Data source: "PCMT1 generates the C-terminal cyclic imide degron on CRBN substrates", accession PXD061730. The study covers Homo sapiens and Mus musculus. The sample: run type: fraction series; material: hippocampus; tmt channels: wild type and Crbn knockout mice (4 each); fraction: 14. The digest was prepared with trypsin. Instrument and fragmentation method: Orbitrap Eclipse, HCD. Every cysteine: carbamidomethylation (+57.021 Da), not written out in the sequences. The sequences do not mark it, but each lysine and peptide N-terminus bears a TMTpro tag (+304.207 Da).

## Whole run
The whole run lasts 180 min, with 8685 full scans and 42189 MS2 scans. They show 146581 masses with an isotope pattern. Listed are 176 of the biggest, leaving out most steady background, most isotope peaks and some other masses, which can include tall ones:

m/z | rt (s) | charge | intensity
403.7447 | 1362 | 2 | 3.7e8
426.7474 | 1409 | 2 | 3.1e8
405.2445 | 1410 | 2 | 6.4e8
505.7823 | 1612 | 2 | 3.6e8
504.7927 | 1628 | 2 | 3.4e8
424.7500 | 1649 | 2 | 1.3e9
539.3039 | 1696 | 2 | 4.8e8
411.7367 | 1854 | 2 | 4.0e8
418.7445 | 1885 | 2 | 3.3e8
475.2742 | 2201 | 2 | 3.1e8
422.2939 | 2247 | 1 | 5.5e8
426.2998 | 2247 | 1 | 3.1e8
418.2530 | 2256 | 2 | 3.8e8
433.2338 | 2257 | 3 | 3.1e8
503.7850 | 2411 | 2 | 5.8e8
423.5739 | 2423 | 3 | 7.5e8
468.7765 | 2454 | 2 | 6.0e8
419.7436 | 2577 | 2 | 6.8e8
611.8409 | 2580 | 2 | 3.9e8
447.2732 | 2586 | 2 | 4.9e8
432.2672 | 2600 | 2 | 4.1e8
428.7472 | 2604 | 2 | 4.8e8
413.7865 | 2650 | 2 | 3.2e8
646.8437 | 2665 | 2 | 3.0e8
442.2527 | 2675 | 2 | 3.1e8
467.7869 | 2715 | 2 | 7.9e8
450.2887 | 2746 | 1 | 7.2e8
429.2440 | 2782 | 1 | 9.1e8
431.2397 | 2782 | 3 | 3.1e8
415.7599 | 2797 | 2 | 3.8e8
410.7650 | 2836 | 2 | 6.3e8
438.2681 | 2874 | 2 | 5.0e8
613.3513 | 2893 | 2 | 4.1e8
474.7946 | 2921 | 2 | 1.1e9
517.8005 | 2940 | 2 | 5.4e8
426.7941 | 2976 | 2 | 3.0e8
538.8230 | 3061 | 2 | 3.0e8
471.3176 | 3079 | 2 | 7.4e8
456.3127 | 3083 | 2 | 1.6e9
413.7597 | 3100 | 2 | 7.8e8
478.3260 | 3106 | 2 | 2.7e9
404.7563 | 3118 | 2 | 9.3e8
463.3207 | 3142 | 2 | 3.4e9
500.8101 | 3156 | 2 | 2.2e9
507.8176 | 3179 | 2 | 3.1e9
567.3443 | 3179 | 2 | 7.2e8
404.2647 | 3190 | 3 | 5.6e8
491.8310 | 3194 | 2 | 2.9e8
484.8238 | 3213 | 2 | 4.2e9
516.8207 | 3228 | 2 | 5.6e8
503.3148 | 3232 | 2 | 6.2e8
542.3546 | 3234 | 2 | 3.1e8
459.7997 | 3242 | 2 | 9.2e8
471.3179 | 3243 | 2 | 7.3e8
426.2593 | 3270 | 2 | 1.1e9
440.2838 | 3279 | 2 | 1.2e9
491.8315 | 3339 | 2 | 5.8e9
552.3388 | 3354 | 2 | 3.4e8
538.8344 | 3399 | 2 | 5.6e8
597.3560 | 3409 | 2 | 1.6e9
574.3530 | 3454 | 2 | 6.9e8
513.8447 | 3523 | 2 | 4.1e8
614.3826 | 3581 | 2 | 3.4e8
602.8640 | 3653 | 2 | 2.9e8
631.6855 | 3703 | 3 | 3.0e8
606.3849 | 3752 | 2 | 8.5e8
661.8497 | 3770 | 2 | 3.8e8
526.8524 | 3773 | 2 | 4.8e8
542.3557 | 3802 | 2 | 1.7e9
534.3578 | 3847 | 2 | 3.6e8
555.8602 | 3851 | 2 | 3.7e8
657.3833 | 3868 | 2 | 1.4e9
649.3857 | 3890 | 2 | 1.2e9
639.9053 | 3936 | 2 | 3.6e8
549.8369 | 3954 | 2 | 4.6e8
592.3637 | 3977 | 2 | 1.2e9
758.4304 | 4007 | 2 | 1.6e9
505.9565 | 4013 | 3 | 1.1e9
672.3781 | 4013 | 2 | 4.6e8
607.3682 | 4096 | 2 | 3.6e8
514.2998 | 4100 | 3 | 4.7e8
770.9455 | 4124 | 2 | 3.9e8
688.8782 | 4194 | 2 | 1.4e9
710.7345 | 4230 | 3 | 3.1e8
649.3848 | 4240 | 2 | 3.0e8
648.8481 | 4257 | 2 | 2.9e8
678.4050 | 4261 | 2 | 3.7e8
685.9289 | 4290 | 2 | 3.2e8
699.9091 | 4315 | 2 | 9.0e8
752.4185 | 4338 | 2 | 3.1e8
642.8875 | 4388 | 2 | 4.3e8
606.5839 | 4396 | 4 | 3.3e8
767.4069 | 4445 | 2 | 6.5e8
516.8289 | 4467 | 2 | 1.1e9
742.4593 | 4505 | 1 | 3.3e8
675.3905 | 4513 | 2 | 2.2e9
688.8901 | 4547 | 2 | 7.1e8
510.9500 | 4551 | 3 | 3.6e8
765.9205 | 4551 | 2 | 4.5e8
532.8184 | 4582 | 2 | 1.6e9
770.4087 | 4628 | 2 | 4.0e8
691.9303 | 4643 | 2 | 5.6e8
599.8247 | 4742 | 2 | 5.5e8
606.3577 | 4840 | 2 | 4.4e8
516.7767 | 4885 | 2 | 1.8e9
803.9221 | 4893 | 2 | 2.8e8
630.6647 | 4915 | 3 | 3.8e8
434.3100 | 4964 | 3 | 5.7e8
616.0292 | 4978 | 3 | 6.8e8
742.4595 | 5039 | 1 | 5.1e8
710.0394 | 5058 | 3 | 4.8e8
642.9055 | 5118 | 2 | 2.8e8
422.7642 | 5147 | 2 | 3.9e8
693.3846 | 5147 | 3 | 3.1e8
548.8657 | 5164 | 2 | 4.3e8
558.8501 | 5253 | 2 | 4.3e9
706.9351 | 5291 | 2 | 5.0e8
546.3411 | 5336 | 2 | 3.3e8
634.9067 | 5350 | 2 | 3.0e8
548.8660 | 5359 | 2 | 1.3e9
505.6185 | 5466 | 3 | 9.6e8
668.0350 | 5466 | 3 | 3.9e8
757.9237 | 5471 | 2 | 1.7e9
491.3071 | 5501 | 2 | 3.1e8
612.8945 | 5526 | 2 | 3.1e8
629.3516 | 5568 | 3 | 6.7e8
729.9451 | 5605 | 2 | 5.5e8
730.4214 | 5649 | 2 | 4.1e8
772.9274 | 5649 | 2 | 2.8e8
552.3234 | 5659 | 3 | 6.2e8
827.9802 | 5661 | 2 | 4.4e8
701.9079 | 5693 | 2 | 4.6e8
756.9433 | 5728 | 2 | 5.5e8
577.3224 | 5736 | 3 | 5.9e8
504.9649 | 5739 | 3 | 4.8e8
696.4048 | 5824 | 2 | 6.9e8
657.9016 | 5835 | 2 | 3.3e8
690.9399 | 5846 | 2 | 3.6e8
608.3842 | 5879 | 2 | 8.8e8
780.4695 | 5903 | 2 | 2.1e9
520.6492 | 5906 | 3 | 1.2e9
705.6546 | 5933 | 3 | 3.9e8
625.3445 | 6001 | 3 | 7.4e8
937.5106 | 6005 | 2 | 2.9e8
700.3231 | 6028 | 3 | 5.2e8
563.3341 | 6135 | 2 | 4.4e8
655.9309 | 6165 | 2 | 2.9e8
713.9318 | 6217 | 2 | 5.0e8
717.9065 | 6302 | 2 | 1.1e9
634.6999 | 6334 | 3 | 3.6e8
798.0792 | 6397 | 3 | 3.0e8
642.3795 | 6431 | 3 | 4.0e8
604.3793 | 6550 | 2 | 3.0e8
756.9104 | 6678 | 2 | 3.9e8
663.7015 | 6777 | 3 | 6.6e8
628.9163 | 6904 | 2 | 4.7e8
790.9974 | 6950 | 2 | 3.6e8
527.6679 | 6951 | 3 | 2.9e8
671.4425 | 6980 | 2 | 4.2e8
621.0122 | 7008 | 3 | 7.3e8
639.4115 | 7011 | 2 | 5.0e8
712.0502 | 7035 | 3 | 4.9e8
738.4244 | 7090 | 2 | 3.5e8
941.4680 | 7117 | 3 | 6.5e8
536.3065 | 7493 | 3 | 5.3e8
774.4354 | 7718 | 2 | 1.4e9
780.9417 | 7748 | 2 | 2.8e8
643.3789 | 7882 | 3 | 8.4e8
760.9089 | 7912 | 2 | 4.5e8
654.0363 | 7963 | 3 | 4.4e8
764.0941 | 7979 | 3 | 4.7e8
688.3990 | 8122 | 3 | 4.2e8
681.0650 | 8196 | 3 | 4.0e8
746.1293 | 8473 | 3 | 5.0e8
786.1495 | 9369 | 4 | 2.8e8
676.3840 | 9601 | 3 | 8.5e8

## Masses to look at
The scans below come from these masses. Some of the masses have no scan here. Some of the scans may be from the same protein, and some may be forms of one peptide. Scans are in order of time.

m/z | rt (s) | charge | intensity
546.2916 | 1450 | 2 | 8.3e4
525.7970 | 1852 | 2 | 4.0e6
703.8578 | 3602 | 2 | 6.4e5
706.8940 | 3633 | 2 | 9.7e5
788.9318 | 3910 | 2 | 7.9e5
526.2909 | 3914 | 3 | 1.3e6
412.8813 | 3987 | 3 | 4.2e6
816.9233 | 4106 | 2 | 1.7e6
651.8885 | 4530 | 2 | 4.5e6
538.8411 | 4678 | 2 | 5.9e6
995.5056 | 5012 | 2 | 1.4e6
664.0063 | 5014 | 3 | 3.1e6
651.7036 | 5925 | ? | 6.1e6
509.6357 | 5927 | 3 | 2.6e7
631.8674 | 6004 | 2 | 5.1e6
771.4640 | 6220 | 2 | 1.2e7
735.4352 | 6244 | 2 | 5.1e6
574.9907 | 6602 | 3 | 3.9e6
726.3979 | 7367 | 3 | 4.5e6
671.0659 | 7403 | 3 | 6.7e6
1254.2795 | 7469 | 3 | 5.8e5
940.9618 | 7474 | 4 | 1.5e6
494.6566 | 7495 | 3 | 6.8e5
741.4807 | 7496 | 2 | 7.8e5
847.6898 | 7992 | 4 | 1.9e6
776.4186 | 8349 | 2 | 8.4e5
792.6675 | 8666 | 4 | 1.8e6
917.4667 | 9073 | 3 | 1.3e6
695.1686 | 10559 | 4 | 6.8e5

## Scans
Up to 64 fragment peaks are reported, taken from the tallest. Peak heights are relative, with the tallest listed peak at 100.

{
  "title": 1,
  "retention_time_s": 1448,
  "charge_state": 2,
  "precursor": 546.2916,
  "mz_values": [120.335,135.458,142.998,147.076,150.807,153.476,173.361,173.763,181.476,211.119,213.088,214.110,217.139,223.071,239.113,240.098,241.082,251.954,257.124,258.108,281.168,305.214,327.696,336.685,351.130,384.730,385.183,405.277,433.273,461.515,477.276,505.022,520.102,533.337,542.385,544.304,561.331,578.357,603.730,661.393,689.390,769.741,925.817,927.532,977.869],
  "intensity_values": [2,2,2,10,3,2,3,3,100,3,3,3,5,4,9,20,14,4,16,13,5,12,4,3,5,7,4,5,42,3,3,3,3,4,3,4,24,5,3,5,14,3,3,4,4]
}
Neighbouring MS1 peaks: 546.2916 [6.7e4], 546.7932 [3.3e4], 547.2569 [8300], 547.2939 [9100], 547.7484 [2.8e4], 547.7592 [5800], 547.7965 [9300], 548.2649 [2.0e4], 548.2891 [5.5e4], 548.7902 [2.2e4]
Fragment assignments: nothing assigned
Possible peptides: not identified

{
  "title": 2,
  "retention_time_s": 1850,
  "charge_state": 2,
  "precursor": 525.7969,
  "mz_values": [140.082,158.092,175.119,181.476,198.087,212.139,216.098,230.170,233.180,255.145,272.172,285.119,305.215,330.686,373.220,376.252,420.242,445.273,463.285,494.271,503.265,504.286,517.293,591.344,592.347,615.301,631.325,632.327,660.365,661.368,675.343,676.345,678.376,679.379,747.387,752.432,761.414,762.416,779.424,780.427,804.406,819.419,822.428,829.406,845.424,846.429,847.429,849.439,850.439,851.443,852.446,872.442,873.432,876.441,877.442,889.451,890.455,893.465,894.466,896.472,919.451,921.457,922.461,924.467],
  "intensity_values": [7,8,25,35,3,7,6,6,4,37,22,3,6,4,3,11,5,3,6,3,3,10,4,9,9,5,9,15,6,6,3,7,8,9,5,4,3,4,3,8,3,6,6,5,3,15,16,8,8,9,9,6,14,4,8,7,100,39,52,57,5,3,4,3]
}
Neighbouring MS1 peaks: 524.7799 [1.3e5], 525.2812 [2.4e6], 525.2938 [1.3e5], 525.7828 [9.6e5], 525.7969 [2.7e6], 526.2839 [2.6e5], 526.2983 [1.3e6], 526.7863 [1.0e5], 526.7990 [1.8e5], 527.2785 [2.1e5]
Fragment assignments:
y1: 175.119
y2: 272.172
y3: 373.220
y6: 675.343
b1: 376.252
b2: 463.285
b3: 591.344
b4: 678.376
b5: 779.424
y1-NH3: 158.092
y2-NH3: 255.145
b2-H2O: 445.273
b4-H2O: 660.365
b5-H2O: 761.414
tag ion: 305.215
Possible peptides:
#1 ASQSTPR (0.99)
Protein: MAP7 domain-containing protein 2 (Map7d2, A2AG50)

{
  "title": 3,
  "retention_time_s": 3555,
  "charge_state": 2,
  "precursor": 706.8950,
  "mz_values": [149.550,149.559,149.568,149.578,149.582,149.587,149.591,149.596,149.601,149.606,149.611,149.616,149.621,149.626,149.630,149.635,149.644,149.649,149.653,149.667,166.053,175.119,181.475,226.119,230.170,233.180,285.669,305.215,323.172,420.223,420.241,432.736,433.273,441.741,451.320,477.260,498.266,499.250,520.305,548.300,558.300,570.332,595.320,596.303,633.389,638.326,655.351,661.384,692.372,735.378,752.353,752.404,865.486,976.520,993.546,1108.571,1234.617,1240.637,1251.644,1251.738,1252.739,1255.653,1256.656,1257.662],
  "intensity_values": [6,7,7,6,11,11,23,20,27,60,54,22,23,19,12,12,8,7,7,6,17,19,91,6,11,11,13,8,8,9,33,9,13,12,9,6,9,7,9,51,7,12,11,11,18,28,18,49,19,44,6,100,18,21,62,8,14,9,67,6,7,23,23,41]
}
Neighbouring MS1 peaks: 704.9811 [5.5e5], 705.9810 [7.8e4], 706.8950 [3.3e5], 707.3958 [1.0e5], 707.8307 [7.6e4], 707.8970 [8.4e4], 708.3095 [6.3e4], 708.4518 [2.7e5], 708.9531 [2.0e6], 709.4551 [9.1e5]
Fragment assignments:
y1: 175.119
y5: 558.300
y6: 655.351
y7: 752.404
y8: 865.486
y9: 993.546
b1: 420.241
b2: 548.300
b3: 661.384
y6-NH3: 638.326
y7-NH3: 735.378
y9-NH3: 976.520
a2: 520.305
a3: 633.389
internal PPQ: 323.172
internal PPPQ: 420.223
tag ion: 305.215
Possible peptides:
#1 DQLPPPQTGR (0.99)
Protein: Tyrosine-protein kinase Mer (Mertk, Q60805)

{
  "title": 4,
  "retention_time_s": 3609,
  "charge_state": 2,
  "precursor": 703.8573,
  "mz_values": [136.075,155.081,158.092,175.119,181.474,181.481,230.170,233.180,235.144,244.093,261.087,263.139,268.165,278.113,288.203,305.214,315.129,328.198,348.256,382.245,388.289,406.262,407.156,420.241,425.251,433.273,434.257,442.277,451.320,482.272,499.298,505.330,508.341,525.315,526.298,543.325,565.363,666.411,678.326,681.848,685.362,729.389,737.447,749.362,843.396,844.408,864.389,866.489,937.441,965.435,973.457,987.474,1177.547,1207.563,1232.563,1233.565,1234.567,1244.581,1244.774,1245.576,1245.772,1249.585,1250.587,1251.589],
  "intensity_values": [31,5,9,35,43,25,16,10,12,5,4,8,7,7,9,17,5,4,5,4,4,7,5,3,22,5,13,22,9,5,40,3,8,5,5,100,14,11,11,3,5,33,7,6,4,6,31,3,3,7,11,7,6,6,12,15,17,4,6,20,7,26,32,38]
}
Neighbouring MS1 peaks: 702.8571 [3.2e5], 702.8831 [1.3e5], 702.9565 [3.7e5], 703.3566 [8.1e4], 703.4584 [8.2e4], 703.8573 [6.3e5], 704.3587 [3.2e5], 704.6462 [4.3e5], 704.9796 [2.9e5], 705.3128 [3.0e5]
Fragment assignments:
y1: 175.119
y2: 288.203
y4: 442.277
y5: 543.325
y7: 729.389
y8: 844.408
y9: 973.457
b1: 434.257
b3: 678.326
b4: 749.362
b5: 864.389
b6: 965.435
y1-NH3: 158.092
y3-NH3: 328.198
y4-NH3: 425.251
y5-H2O: 525.315
y5-NH3: 526.298
a1: 406.262
a6: 937.441
internal PGL: 268.165
tag ion: 305.214
Possible peptides:
#1 EEDADTPGLR (0.99)
Protein: Rho guanine nucleotide exchange factor 17 (Arhgef17, Q80U35)

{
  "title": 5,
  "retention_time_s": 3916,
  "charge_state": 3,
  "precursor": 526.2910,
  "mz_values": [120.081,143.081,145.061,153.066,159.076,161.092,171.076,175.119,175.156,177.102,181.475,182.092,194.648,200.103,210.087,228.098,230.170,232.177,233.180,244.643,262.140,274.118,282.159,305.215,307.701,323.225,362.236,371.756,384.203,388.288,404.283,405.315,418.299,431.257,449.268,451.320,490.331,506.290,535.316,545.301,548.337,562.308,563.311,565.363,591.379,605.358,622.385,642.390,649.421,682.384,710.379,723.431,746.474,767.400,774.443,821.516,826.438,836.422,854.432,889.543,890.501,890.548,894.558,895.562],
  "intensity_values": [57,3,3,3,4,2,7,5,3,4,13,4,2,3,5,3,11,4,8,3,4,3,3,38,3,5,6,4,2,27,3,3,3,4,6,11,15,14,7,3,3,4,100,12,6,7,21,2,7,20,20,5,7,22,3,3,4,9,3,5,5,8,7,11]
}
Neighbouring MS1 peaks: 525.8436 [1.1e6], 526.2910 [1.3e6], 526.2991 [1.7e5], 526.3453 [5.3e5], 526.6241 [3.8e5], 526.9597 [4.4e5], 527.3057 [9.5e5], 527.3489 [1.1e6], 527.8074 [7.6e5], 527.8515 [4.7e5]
Fragment assignments:
y2: 565.363
y3: 622.385
y4: 723.431
b1: 362.236
b2: 449.268
b3: 506.290
b4: 563.311
b5: 710.379
b6: 767.400
b7: 854.432
y2-NH3: 548.337
y3-NH3: 605.358
b2-H2O: 431.257
b4-H2O: 545.301
b7-H2O: 836.422
a4: 535.316
a5: 682.384
a7: 826.438
internal SG: 145.061
internal TG: 159.076
internal GK: 490.331
internal TGK: 591.379
immonium F: 120.081
tag ion: 305.215
Possible peptides:
#1 GSGGFGSTGKN (0.99)
Protein: Deoxyuridine 5'-triphosphate nucleotidohydrolase (Dut, Q9CQ43)

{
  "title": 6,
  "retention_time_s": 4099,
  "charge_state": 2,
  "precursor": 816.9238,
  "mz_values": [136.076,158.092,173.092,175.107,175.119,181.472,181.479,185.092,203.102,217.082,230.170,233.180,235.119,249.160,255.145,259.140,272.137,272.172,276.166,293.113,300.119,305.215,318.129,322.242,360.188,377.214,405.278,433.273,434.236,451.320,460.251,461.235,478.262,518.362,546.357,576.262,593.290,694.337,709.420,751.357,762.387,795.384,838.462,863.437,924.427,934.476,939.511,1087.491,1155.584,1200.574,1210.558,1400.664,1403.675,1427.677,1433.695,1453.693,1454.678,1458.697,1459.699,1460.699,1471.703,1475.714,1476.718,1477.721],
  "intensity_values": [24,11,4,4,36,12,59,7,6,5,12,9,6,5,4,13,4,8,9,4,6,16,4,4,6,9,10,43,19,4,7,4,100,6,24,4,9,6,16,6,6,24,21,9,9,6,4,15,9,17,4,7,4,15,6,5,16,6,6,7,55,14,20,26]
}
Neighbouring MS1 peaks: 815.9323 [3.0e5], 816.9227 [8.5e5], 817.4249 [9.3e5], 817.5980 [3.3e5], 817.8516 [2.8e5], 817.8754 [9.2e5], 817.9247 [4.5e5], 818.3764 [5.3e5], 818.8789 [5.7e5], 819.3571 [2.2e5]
Fragment assignments:
y1: 175.119
y2: 276.166
y3: 377.214
y4: 478.262
y5: 593.290
y6: 694.337
y7: 795.384
y8: 924.427
y9: 1087.491
y10: 1200.574
b1: 433.273
b2: 546.357
b3: 709.420
b4: 838.462
b5: 939.511
b7: 1155.584
y1-NH3: 158.092
y2-NH3: 259.140
y3-NH3: 360.188
y4-H2O: 460.251
y4-NH3: 461.235
y5-NH3: 576.262
a1: 405.278
a2: 518.362
internal TT-CO: 175.107
internal TT-H2O: 185.092
internal TT: 203.102
internal TD: 217.082
internal YE: 293.113
internal TTD-H2O: 300.119
internal TTD: 318.129
immonium Y: 136.076
tag ion: 305.215
Possible peptides:
#1 QLYETTDTTTR (0.99)
Protein: Exportin-7 (Xpo7, Q9EPK7)

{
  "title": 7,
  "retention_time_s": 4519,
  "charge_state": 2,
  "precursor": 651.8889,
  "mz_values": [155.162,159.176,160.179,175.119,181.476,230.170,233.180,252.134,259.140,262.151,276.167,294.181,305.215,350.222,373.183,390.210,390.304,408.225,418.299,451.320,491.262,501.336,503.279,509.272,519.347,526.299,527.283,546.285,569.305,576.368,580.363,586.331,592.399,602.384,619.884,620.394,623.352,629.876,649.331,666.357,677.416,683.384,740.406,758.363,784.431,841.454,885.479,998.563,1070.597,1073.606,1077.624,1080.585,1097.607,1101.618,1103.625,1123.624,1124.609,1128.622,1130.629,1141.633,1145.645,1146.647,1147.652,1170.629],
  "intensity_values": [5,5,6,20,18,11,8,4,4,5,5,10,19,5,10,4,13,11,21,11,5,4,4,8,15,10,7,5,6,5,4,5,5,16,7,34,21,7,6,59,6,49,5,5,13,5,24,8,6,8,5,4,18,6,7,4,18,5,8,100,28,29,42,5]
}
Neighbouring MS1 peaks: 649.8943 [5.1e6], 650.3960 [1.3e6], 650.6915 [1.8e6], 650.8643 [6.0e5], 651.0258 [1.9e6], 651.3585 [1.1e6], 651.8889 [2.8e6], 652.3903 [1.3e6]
Fragment assignments:
y1: 175.119
y2: 276.167
y3: 390.210
y5: 586.331
y6: 683.384
y7: 784.431
y8: 885.479
b1: 418.299
b2: 519.347
b3: 620.394
y2-NH3: 259.140
y3-NH3: 373.183
y5-NH3: 569.305
y6-NH3: 666.357
b2-H2O: 501.336
b3-H2O: 602.384
a1: 390.304
a3: 592.399
internal PPV: 294.181
internal PPVN: 408.225
internal PPVNT: 509.272
tag ion: 305.215
Possible peptides:
#1 LTTPPVNTR (0.99)
Protein: Stalled ribosome sensor GCN1 (Gcn1, E9PVA8)

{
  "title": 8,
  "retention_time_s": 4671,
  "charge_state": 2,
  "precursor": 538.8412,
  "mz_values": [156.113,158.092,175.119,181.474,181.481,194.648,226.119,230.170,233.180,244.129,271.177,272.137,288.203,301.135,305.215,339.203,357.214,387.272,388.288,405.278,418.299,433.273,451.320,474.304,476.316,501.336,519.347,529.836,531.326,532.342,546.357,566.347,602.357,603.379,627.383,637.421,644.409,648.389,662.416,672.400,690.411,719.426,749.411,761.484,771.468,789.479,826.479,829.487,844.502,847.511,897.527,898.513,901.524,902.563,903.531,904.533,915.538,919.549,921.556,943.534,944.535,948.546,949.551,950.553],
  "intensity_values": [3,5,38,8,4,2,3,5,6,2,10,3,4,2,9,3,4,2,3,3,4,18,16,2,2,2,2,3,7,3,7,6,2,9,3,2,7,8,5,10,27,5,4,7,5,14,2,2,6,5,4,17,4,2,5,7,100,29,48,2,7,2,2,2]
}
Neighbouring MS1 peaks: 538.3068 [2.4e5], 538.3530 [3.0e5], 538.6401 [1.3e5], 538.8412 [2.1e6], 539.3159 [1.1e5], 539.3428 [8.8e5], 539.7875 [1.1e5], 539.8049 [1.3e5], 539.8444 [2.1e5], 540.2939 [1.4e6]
Fragment assignments:
y1: 175.119
y2: 288.203
y3: 387.272
y4: 474.304
y5: 531.326
y6: 644.409
b1: 433.273
b2: 546.357
b3: 603.379
b4: 690.411
b5: 789.479
b6: 902.563
y1-NH3: 158.092
y2-NH3: 271.177
y6-NH3: 627.383
b4-H2O: 672.400
b5-H2O: 771.468
a1: 405.278
a4: 662.416
a5: 761.484
p-H2O++: 529.836
internal GSV-H2O: 226.119
internal GSV: 244.129
internal IGSV: 357.214
tag ion: 305.215
Possible peptides:
#1 QIGSVIR (0.99)
Protein: Stalled ribosome sensor GCN1 (Gcn1, E9PVA8)

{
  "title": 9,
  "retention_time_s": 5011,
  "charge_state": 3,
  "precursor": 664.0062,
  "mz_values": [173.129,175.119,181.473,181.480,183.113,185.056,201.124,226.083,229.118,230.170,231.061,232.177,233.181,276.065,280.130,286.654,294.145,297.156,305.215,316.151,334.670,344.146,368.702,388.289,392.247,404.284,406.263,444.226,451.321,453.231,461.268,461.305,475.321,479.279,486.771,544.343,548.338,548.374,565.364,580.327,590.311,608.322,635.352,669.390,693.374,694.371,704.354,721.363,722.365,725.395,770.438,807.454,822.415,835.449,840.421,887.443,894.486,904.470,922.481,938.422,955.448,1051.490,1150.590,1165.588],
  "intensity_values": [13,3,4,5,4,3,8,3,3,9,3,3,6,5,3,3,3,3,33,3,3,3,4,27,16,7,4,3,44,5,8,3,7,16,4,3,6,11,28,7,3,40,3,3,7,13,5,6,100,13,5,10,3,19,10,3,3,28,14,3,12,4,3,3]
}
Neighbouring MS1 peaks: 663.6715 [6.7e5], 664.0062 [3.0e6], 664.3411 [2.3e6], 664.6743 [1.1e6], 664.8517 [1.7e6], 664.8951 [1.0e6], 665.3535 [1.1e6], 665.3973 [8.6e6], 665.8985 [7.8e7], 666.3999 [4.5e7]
Fragment assignments:
y1: 451.321
y2: 565.364
y3: 725.395
y4: 840.421
y5: 955.448
b1: 392.247
b2: 479.279
b3: 608.322
b4: 722.365
b5: 835.449
b6: 922.481
b8: 1150.590
y2-NH3: 548.338
y4-H2O: 822.415
y5-NH3: 938.422
b2-H2O: 461.268
b3-H2O: 590.311
b4-H2O: 704.354
b6-H2O: 904.470
a3: 580.327
a4: 694.371
a5: 807.454
a6: 894.486
internal LS-CO: 173.129
internal LS-H2O: 183.113
internal LS: 201.124
internal LD: 229.118
internal DD: 231.061
internal DC: 276.065
internal SLD: 316.151
internal LDD: 344.146
tag ion: 305.215
Possible peptides:
#1 SSENLSLDDCNK (0.99)
Protein: MAP7 domain-containing protein 2 (Map7d2, A2AG50)

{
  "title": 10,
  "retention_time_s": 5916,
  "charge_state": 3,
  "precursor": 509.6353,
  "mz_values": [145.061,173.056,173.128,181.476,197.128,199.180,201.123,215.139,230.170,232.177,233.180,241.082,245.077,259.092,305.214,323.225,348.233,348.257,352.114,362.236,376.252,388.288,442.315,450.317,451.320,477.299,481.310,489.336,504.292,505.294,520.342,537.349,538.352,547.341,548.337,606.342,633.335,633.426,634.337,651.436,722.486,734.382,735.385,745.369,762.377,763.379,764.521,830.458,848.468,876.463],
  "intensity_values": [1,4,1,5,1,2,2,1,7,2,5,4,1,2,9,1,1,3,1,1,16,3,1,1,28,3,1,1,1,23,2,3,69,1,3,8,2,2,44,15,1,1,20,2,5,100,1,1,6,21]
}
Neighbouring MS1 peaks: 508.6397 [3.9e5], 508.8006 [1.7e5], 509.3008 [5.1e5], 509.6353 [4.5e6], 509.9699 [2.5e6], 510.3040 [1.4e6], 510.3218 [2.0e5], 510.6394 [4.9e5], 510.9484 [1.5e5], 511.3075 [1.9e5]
Fragment assignments:
y1: 451.320
y2: 538.352
y3: 651.436
y4: 764.521
b1: 376.252
b2: 505.294
b3: 634.337
b4: 763.379
b5: 876.463
y2-H2O: 520.342
y3-H2O: 633.426
b4-H2O: 745.369
a1: 348.257
a2: 477.299
a3: 606.342
a4: 735.385
a5: 848.468
internal LS-CO: 173.128
internal LS: 201.123
internal EE-H2O: 241.082
internal EE: 259.092
tag ion: 305.214
Possible peptides:
#1 AEEELLSK (0.99)
Protein: MAP7 domain-containing protein 2 (Map7d2, A2AG50)

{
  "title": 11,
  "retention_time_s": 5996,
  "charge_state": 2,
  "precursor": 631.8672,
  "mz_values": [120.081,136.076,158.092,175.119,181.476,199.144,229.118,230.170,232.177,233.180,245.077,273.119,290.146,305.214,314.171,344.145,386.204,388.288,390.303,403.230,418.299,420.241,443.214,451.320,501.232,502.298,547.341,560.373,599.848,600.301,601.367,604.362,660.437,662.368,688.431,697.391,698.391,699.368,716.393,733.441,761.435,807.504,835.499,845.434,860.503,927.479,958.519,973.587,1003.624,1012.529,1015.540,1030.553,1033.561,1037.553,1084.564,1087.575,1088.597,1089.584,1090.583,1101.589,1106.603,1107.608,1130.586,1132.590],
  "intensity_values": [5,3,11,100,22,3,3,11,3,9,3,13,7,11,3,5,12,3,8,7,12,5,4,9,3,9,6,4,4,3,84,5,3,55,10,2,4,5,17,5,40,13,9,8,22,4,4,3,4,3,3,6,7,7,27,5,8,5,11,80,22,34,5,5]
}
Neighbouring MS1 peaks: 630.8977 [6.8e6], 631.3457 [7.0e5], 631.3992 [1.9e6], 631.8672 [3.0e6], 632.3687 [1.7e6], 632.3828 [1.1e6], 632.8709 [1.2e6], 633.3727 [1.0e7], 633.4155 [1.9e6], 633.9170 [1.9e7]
Fragment assignments:
y1: 175.119
y2: 290.146
y3: 403.230
y4: 502.298
y5: 601.367
y6: 716.393
y7: 845.434
b1: 418.299
b2: 547.341
b3: 662.368
b4: 761.435
b5: 860.503
b6: 973.587
y1-NH3: 158.092
y2-NH3: 273.119
y3-NH3: 386.204
y6-NH3: 699.368
a1: 390.303
a4: 733.441
internal VV: 199.144
internal ID: 229.118
internal ED: 245.077
internal DVV: 314.171
internal EDV: 344.145
internal EDVV: 443.214
tag ion: 305.214
Possible peptides:
#1 LEDVVIDR (0.99)
Protein: Tyrosine-protein kinase Mer (Mertk, Q60805)

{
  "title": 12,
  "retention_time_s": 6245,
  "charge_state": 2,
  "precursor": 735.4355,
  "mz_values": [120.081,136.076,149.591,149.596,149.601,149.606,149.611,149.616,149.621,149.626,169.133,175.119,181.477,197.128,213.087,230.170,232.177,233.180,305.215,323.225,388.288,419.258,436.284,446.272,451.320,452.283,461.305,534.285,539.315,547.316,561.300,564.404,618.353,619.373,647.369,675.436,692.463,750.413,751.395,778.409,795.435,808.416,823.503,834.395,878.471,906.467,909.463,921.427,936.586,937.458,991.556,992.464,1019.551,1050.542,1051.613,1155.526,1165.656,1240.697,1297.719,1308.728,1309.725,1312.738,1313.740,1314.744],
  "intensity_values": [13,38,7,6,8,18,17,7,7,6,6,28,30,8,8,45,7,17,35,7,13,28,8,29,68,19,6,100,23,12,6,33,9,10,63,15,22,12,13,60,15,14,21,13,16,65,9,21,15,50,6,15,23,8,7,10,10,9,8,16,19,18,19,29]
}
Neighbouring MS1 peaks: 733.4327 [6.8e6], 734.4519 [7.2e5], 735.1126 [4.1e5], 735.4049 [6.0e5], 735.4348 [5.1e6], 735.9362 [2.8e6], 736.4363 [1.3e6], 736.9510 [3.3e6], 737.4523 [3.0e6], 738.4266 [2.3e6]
Fragment assignments:
y1: 451.320
y2: 564.404
y3: 692.463
y4: 823.503
y5: 936.586
y6: 1051.613
b1: 419.258
b2: 534.285
b3: 647.369
b4: 778.409
b5: 906.467
b6: 1019.551
y3-NH3: 675.436
a3: 619.373
a4: 750.413
a5: 878.471
a6: 991.556
tag ion: 305.215
Possible peptides:
#1 NDLMQLK (0.99)
Protein: Calcium-binding and coiled-coil domain-containing protein 1 (Calcoco1, Q8CGU1)
Apparently also in the isolation window: FSPDGELYASGSEDGTLR, 3+, precursor 735.69. Ions: y1 175.119, y4 446.272, b2 539.315, y5 561.300, b4 751.395, b5 808.416, y8 834.395, y9 921.427, b6 937.458, y10 992.464, b7 1050.542, y11 1155.526

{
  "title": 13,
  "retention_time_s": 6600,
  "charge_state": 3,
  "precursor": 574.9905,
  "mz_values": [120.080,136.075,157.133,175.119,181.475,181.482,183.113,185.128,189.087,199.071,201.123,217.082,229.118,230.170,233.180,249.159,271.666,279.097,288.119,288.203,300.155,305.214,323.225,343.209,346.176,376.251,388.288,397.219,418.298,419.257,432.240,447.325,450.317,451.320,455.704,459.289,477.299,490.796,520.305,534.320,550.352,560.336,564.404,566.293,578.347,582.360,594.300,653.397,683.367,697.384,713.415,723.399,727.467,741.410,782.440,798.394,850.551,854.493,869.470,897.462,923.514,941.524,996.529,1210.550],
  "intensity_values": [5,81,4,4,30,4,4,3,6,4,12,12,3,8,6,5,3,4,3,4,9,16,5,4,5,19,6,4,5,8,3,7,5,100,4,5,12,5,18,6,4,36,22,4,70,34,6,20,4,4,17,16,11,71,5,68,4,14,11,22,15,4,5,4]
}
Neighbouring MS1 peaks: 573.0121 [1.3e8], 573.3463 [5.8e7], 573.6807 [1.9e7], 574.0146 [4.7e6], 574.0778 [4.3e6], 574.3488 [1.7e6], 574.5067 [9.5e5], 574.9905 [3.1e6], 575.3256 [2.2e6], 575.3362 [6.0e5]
Fragment assignments:
y1: 451.320
y2: 582.360
y3: 653.397
y4: 782.440
y5: 869.470
b1: 376.251
b2: 477.299
b3: 578.347
b4: 741.410
b5: 854.493
b6: 941.524
b2-H2O: 459.289
b3-H2O: 560.336
b4-H2O: 723.399
b6-H2O: 923.514
a3: 550.352
a4: 713.415
internal LS-H2O: 183.113
internal SE-CO: 189.087
internal SE-H2O: 199.071
internal LS: 201.123
internal SE: 217.082
internal SEA: 288.119
immonium Y: 136.075
tag ion: 305.214
Possible peptides:
#1 ATTYLSEAMK (0.99)
Protein: Nuclear receptor-binding factor 2 (Nrbf2, Q8VCQ3)
Apparently also in the isolation window: NTYDVVYLK, 3+, precursor 575.00. Ions: b2 520.305, y2 564.404, b3 683.367, y3 727.467, b4 798.394, b5 897.462, b6 996.529

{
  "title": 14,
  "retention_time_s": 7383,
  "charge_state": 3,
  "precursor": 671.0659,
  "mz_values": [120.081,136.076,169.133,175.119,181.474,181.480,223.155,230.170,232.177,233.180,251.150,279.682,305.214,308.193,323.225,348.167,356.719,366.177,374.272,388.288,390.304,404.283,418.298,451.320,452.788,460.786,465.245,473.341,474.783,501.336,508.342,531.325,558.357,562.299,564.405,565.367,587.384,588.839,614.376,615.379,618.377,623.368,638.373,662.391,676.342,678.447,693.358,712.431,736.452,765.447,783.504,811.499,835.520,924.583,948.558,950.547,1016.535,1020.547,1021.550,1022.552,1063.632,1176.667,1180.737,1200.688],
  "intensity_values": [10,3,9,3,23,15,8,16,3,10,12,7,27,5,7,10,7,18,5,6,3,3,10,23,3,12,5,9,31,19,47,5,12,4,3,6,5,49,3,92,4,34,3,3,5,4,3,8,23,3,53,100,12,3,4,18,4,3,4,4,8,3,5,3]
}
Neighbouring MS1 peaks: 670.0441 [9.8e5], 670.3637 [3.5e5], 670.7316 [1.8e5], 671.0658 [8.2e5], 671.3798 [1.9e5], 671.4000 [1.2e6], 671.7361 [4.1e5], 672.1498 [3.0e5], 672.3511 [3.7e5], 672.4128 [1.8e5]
Fragment assignments:
y1: 451.320
y2: 508.342
y3: 623.368
y4: 736.452
y5: 835.520
y6: 950.547
y7: 1063.632
y8: 1200.688
b2: 501.336
b3: 558.357
b4: 615.379
b5: 712.431
b6: 811.499
b7: 948.558
b7++: 474.783
b8++: 531.325
b9: 1176.667
b9++: 588.839
b10++: 638.373
a1: 374.272
a2: 473.341
a4: 587.384
a6: 783.504
internal HL-CO: 223.155
internal HL: 251.150
internal HLD: 366.177
internal VHLD: 465.245
internal PVHLD: 562.299
tag ion: 305.214
Possible peptides:
#1 PVGGPVHLDVLDGK (0.99)
Protein: MAP7 domain-containing protein 2 (Map7d2, A2AG50)

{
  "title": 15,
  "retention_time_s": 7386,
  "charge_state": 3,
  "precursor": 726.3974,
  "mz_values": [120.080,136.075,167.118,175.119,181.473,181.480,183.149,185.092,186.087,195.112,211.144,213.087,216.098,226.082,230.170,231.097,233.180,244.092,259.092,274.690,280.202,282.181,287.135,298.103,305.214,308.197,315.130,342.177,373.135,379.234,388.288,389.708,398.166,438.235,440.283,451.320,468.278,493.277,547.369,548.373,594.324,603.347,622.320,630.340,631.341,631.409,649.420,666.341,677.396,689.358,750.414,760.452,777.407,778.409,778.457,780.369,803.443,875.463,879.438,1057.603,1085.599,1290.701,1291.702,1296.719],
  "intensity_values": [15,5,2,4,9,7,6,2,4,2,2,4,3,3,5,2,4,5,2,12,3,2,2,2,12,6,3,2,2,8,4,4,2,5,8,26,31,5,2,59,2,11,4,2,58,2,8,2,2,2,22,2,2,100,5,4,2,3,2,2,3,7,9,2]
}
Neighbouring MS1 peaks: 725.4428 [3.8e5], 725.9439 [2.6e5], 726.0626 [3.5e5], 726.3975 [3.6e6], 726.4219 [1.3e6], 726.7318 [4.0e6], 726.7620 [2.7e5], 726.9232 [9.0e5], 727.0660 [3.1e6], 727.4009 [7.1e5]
Fragment assignments:
y1: 451.320
y2: 548.373
y2++: 274.690
y3: 649.420
y4: 778.457
b1: 468.278
b2: 631.341
b3: 778.409
b4: 875.463
b6: 1085.599
y3-H2O: 631.409
y4-H2O: 760.452
a1: 440.283
a3: 750.414
a6: 1057.603
internal PP-CO: 167.118
internal PI-CO: 183.149
internal AN: 186.087
internal PP: 195.112
internal PI: 211.144
internal ET-H2O: 213.087
internal NE-CO: 216.098
internal NE-H2O: 226.082
internal ET: 231.097
internal NE: 244.092
internal EE: 259.092
internal PIA: 282.181
internal PPI: 308.197
internal ANE: 315.130
internal NEE: 373.135
internal PPIA: 379.234
internal PPIAN: 493.277
internal PPIANE: 622.320
immonium F: 120.080
immonium Y: 136.075
tag ion: 305.214
Possible peptides:
#1 YYFPPIANEETPK (0.99)
Protein: MAP7 domain-containing protein 2 (Map7d2, A2AG50)

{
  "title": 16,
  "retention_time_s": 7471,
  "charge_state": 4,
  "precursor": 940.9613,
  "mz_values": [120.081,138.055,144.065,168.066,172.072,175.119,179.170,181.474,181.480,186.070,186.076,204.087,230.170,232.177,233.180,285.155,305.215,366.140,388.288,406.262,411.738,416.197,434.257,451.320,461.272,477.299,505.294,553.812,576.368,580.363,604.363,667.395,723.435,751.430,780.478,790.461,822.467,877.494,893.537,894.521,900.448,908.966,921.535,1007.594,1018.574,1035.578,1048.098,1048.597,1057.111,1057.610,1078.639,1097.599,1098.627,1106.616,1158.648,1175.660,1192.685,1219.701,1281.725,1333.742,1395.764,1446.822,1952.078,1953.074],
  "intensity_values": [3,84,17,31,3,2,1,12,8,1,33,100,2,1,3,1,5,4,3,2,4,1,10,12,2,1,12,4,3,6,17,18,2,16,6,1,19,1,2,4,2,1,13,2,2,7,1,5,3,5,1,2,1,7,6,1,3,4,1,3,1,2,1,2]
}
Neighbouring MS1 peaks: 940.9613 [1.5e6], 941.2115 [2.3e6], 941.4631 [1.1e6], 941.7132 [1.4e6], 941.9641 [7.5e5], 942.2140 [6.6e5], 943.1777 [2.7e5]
Fragment assignments:
y1: 451.320
y2: 580.363
y3: 667.395
y4: 780.478
y5: 894.521
y7: 1078.639
y8: 1192.685
b1: 434.257
b2: 505.294
b3: 604.363
b4: 751.430
b5: 822.467
b6: 921.535
b7: 1035.578
b8: 1106.616
b9: 1219.701
b10: 1333.742
b11: 1446.822
y5-NH3: 877.494
y8-NH3: 1175.660
a1: 406.262
a2: 477.299
a3: 576.368
a4: 723.435
a6: 893.537
ox HexNAc fragment: 138.055
ox HexNAc fragment: 144.065
ox HexNAc-2H2O: 168.066
ox HexNAc-H2O: 186.076
ox HexNAc: 204.087
ox HexHexNAc: 366.140
Y0++: 1057.111
Y1++: 1158.648
internal AVN: 285.155
immonium F: 120.081
tag ion: 305.215
Y0++ M+1: 1057.610
Possible peptides:
#1 EAVFAVNALNISEK plus an N-glycan near 1648 Da; its composition is open (0.90)
Protein: Semaphorin-4D (Sema4d, O09126)

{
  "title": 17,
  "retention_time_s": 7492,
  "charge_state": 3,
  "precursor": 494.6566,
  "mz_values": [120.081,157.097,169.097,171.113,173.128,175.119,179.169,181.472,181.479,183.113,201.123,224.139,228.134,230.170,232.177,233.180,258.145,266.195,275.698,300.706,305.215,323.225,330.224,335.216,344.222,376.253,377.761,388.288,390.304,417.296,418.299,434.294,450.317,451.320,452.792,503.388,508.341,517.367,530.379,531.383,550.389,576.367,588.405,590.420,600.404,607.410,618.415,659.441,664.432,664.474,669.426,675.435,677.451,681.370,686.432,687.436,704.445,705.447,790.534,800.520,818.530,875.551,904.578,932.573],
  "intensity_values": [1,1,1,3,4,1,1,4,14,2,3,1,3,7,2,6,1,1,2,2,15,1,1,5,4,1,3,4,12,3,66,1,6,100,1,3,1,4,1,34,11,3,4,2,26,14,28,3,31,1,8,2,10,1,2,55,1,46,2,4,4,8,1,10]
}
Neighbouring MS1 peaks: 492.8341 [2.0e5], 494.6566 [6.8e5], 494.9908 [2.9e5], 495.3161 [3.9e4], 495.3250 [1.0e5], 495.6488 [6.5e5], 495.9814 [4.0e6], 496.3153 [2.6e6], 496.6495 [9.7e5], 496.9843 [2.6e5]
Fragment assignments:
y1: 451.320
y2: 550.389
y2++: 275.698
y3: 607.410
y4: 664.432
b1: 418.299
b2: 531.383
b3: 618.415
b4: 705.447
b5: 818.530
b6: 875.551
b7: 932.573
y1-NH3: 434.294
b3-H2O: 600.404
b4-H2O: 687.436
b5-H2O: 800.520
a1: 390.304
a2: 503.388
a3: 590.420
a4: 677.451
a5: 790.534
a7: 904.578
internal GV: 157.097
internal LG: 171.113
internal LS-CO: 173.128
internal LS-H2O: 183.113
internal LS: 201.123
internal LGG: 228.134
internal SLG: 258.145
tag ion: 305.215
Possible peptides:
#1 LLSSLGGVK (0.99)
Protein: Stalled ribosome sensor GCN1 (Gcn1, E9PVA8)

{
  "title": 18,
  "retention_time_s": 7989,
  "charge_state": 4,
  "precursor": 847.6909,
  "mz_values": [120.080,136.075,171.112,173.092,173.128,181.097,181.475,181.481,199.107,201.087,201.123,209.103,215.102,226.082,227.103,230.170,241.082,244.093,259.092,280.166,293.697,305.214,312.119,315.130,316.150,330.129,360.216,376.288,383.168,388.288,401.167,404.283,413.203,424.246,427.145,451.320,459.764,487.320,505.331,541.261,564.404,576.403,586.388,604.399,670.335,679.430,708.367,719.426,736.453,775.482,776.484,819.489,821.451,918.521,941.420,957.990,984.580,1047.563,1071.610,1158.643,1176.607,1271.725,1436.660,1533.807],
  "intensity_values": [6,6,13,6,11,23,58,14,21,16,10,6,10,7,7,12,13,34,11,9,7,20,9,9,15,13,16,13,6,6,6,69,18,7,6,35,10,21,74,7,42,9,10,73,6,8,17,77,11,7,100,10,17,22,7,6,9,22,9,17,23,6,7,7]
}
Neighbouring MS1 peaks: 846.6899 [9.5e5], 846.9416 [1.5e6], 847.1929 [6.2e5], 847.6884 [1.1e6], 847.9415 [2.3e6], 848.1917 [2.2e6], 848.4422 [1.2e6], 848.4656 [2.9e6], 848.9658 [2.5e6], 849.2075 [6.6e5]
Fragment assignments:
y1: 451.320
y2: 564.404
y3: 679.430
y4: 776.484
y6: 984.580
y7: 1071.610
y8: 1158.643
y9: 1271.725
y15++: 957.990
b1: 404.283
b2: 505.331
b3: 604.399
b4: 719.426
b6: 918.521
b7: 1047.563
b8: 1176.607
b2-H2O: 487.320
b3-H2O: 586.388
a1: 376.288
a3: 576.403
internal PT-CO: 171.112
internal AE-CO: 173.092
internal TV-CO: 173.128
internal PT-H2O: 181.097
internal PT: 199.107
internal AE: 201.087
internal TV: 201.123
internal HA: 209.103
internal VD: 215.102
internal EP: 227.103
internal EE-H2O: 241.082
internal DQ: 244.093
internal EE: 259.092
internal AEE-H2O: 312.119
internal DQA: 315.130
internal TVD: 316.150
internal AEE: 330.129
internal SSHA: 383.168
internal AEEA: 401.167
internal PTVD: 413.203
internal PTVDQ: 541.261
tag ion: 305.214
Possible peptides:
#1 VTVDQAEEPTVDQAEEAISSHAPDLK (0.99)
Protein: A-kinase anchor protein 5 (Akap5, D3YVF0)

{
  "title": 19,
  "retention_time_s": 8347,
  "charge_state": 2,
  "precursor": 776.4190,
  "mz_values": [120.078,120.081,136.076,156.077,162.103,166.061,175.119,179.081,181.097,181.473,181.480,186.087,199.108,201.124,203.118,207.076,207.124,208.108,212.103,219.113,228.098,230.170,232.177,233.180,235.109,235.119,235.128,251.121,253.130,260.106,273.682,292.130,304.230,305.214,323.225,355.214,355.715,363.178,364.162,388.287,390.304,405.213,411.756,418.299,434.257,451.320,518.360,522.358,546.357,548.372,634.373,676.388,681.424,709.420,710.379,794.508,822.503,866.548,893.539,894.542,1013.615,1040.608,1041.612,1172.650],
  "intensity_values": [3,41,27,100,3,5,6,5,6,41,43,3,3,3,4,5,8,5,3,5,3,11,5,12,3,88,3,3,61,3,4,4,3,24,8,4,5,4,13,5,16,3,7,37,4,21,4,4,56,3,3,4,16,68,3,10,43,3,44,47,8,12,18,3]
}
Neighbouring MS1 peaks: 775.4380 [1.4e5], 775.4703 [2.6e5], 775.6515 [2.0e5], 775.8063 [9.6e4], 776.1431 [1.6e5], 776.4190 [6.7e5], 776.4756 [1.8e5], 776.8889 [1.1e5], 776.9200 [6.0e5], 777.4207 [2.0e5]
Fragment assignments:
y1: 156.077
y2: 253.130
b1: 418.299
b2: 546.357
b3: 709.420
b4: 822.503
b5: 893.539
b6: 1040.608
y2-H2O: 235.119
y3-H2O: 363.178
y3-NH3: 364.162
a1: 390.304
a2: 518.360
a3: 681.424
a4: 794.508
internal AF: 219.113
internal MQ: 260.106
internal QY: 292.130
internal QYL: 405.213
immonium F: 120.081
immonium Y: 136.076
tag ion: 305.214
b5 M+1: 894.542
Possible peptides:
#1 LQYLAFMQPH (0.99)
Protein: Protein phosphatase 1H (Ppm1h, Q3UYC0)

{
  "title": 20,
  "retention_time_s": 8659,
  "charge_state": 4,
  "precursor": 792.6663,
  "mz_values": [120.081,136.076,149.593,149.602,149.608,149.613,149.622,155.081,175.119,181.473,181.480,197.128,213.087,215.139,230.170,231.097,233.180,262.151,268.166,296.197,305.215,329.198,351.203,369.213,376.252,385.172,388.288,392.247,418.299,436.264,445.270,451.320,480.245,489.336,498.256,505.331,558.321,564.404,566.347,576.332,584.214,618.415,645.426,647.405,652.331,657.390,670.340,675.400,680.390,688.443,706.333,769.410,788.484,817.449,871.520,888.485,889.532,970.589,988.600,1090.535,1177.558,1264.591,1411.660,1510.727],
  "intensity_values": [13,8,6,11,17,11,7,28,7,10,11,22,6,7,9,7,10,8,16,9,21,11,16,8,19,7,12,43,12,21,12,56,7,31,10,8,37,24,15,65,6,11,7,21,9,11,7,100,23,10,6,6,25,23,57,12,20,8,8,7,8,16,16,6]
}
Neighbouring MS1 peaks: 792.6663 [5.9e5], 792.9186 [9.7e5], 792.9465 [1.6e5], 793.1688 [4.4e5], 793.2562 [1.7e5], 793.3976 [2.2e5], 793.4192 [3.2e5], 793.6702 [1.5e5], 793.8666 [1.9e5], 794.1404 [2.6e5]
Fragment assignments:
y1: 451.320
y2: 566.347
y3: 680.390
y4: 817.449
y5: 888.485
y7: 1177.558
y8: 1264.591
y9: 1411.660
y9++: 706.333
y10: 1510.727
y17++: 1090.535
b1: 392.247
b3: 576.332
b4: 675.400
b5: 788.484
b6: 889.532
b7: 988.600
b3-H2O: 558.321
b4-H2O: 657.390
b6-H2O: 871.520
b7-H2O: 970.589
a4: 647.405
internal PG: 155.081
internal VP: 197.128
internal TE-H2O: 213.087
internal LT: 215.139
internal TE: 231.097
internal PGL: 268.166
internal PGLT: 369.213
internal PGLTE: 498.256
immonium F: 120.081
tag ion: 305.215
Possible peptides:
#1 SPSVLTVPGLTETAVFSCEAHNDK (0.99)
Protein: Tyrosine-protein kinase Mer (Mertk, Q60805)

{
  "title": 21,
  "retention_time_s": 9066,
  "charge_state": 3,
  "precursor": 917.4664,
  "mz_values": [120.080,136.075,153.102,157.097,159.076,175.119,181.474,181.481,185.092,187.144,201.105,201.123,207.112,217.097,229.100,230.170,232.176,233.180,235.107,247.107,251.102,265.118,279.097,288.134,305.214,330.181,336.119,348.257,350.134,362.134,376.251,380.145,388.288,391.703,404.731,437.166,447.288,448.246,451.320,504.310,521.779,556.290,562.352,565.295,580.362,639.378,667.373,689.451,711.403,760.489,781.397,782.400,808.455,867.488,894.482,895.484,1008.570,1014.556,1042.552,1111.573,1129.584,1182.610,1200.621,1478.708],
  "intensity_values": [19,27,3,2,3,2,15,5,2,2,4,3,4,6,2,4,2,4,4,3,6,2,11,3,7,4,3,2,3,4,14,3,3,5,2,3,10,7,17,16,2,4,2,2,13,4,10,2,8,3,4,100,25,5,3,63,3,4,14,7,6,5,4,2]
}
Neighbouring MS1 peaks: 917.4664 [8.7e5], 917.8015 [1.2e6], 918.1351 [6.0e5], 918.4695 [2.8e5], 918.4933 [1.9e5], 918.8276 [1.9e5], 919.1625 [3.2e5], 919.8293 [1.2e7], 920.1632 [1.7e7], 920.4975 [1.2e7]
Fragment assignments:
y1: 451.320
y2: 580.362
y3: 711.403
y4: 808.455
y4++: 404.731
y5++: 448.246
y6: 1008.570
b1: 376.251
b2: 447.288
b3: 504.310
b4: 667.373
b5: 782.400
b6: 895.484
b7: 1042.552
b8: 1129.584
b9: 1200.621
b11: 1478.708
y2-H2O: 562.352
b8-H2O: 1111.573
b9-H2O: 1182.610
a1: 348.257
a4: 639.378
a6: 867.488
a7: 1014.556
internal SP-CO: 157.097
internal SA: 159.076
internal SP: 185.092
internal PM-CO: 201.105
internal IS: 201.123
internal FS-CO: 207.112
internal FS-H2O: 217.097
internal PM: 229.100
internal FS: 235.107
internal YT-H2O: 247.107
internal YD-CO: 251.102
internal YT: 265.118
internal YD: 279.097
internal GYD: 336.119
internal AYD: 350.134
internal DYT-H2O: 362.134
internal DYT: 380.145
internal SAYD: 437.166
immonium F: 120.080
immonium Y: 136.075
tag ion: 305.214
Possible peptides:
#1 AAGYDLFSAYDYTISPMEK (0.99)
Protein: Deoxyuridine 5'-triphosphate nucleotidohydrolase (Dut, Q9CQ43)

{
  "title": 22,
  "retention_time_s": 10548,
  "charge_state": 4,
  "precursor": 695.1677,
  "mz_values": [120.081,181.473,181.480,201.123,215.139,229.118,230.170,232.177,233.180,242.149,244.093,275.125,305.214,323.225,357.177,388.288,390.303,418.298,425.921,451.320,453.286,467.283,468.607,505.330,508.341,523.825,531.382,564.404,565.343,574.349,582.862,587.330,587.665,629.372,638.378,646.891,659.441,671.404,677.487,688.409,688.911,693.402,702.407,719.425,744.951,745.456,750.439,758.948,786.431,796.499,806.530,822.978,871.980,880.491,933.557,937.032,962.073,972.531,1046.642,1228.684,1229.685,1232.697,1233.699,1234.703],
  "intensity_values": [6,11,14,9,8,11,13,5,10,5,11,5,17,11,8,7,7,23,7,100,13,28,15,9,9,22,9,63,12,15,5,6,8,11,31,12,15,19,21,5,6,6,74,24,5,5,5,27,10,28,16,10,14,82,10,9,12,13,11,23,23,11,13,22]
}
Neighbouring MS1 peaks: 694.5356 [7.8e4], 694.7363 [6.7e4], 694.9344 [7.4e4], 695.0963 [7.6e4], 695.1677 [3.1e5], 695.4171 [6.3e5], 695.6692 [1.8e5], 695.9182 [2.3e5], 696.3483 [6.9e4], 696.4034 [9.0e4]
Fragment assignments:
y1: 451.320
y2: 564.404
y3: 677.487
y4: 806.530
b1: 418.298
b2: 531.382
b3: 659.441
b4: 796.499
b5: 933.557
b5++: 467.283
b6: 1046.642
b6++: 523.825
b7++: 574.349
b8++: 638.378
b8+++: 425.921
b9++: 702.407
b9+++: 468.607
b10++: 758.948
b11++: 822.978
b12++: 880.491
b12+++: 587.330
b13++: 937.032
b7-H2O++: 565.343
b8-H2O++: 629.372
b9-H2O++: 693.402
b10-NH3++: 750.439
b12-NH3++: 871.980
a1: 390.303
internal DI-CO: 201.123
internal IT: 215.139
internal DI: 229.118
internal LQ: 242.149
internal QD: 244.093
internal HH: 275.125
internal LQD: 357.177
tag ion: 305.214
b12+++ M+1: 587.665
Possible peptides:
#1 LLQHHITQQLQDIVEILK (0.99)
Protein: Protein phosphatase 1H (Ppm1h, Q3UYC0)

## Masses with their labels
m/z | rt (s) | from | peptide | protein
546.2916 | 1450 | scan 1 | unknown | -
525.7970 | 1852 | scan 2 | ASQSTPR | Map7d2
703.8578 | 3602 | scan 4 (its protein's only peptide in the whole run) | EEDADTPGLR | Arhgef17 (rests on one peptide)
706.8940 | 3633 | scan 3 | DQLPPPQTGR | Mertk
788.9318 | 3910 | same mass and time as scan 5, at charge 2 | GSGGFGSTGKN | Dut
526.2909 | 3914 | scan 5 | GSGGFGSTGKN | Dut
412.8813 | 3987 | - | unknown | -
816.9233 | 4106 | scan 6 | QLYETTDTTTR | Xpo7
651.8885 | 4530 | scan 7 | LTTPPVNTR | Gcn1
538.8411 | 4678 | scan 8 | QIGSVIR | Gcn1
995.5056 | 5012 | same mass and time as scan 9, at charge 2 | SSENLSLDDCNK | Map7d2
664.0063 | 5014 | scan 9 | SSENLSLDDCNK | Map7d2
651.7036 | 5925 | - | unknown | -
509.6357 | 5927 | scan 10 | AEEELLSK | Map7d2
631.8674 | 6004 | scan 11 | LEDVVIDR | Mertk
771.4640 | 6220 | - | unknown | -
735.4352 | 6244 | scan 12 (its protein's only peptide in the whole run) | NDLMQLK | Calcoco1 (rests on one peptide)
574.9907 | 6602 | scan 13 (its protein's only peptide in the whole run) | ATTYLSEAMK | Nrbf2 (rests on one peptide)
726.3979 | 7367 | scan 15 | YYFPPIANEETPK | Map7d2
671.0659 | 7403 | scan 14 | PVGGPVHLDVLDGK | Map7d2
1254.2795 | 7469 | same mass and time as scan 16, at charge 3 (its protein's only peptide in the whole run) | EAVFAVNALNISEK with an N-glycan of about 1648 Da, composition not settled | Sema4d (rests on one peptide)
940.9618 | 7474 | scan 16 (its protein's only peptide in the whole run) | EAVFAVNALNISEK with an N-glycan of about 1648 Da, composition not settled | Sema4d (rests on one peptide)
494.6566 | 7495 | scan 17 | LLSSLGGVK | Gcn1
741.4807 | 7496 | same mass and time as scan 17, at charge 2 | LLSSLGGVK | Gcn1
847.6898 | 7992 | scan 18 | VTVDQAEEPTVDQAEEAISSHAPDLK | Akap5
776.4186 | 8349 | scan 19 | LQYLAFMQPH | Ppm1h
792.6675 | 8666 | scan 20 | SPSVLTVPGLTETAVFSCEAHNDK | Mertk
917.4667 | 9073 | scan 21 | AAGYDLFSAYDYTISPMEK | Dut
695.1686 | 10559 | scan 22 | LLQHHITQQLQDIVEILK | Ppm1h

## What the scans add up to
- Scans 2, 9, 10, 14 and 15: 5 peptides of MAP7 domain-containing protein 2 (Map7d2, A2AG50). These scans cover residues 57-63, 361-373, 525-532, 669-682 and 751-762 of its 781 residues.
- Scans 3, 11 and 20: 3 peptides of Tyrosine-protein kinase Mer (Mertk, Q60805). These scans cover residues 57-66, 240-263 and 572-579 of its 994 residues.
- Scans 5 and 21: 2 peptides of Deoxyuridine 5'-triphosphate nucleotidohydrolase (Dut, Q9CQ43). These scans cover residues 43-61 and 152-162 of its 162 residues.
- Scans 7, 8 and 17: 3 peptides of Stalled ribosome sensor GCN1 (Gcn1, E9PVA8). These scans cover residues 591-599, 1564-1570 and 2084-2092 of its 2671 residues.
- Scans 19 and 22: 2 peptides of Protein phosphatase 1H (Ppm1h, Q3UYC0). These scans cover residues 164-181 and 314-323 of its 513 residues.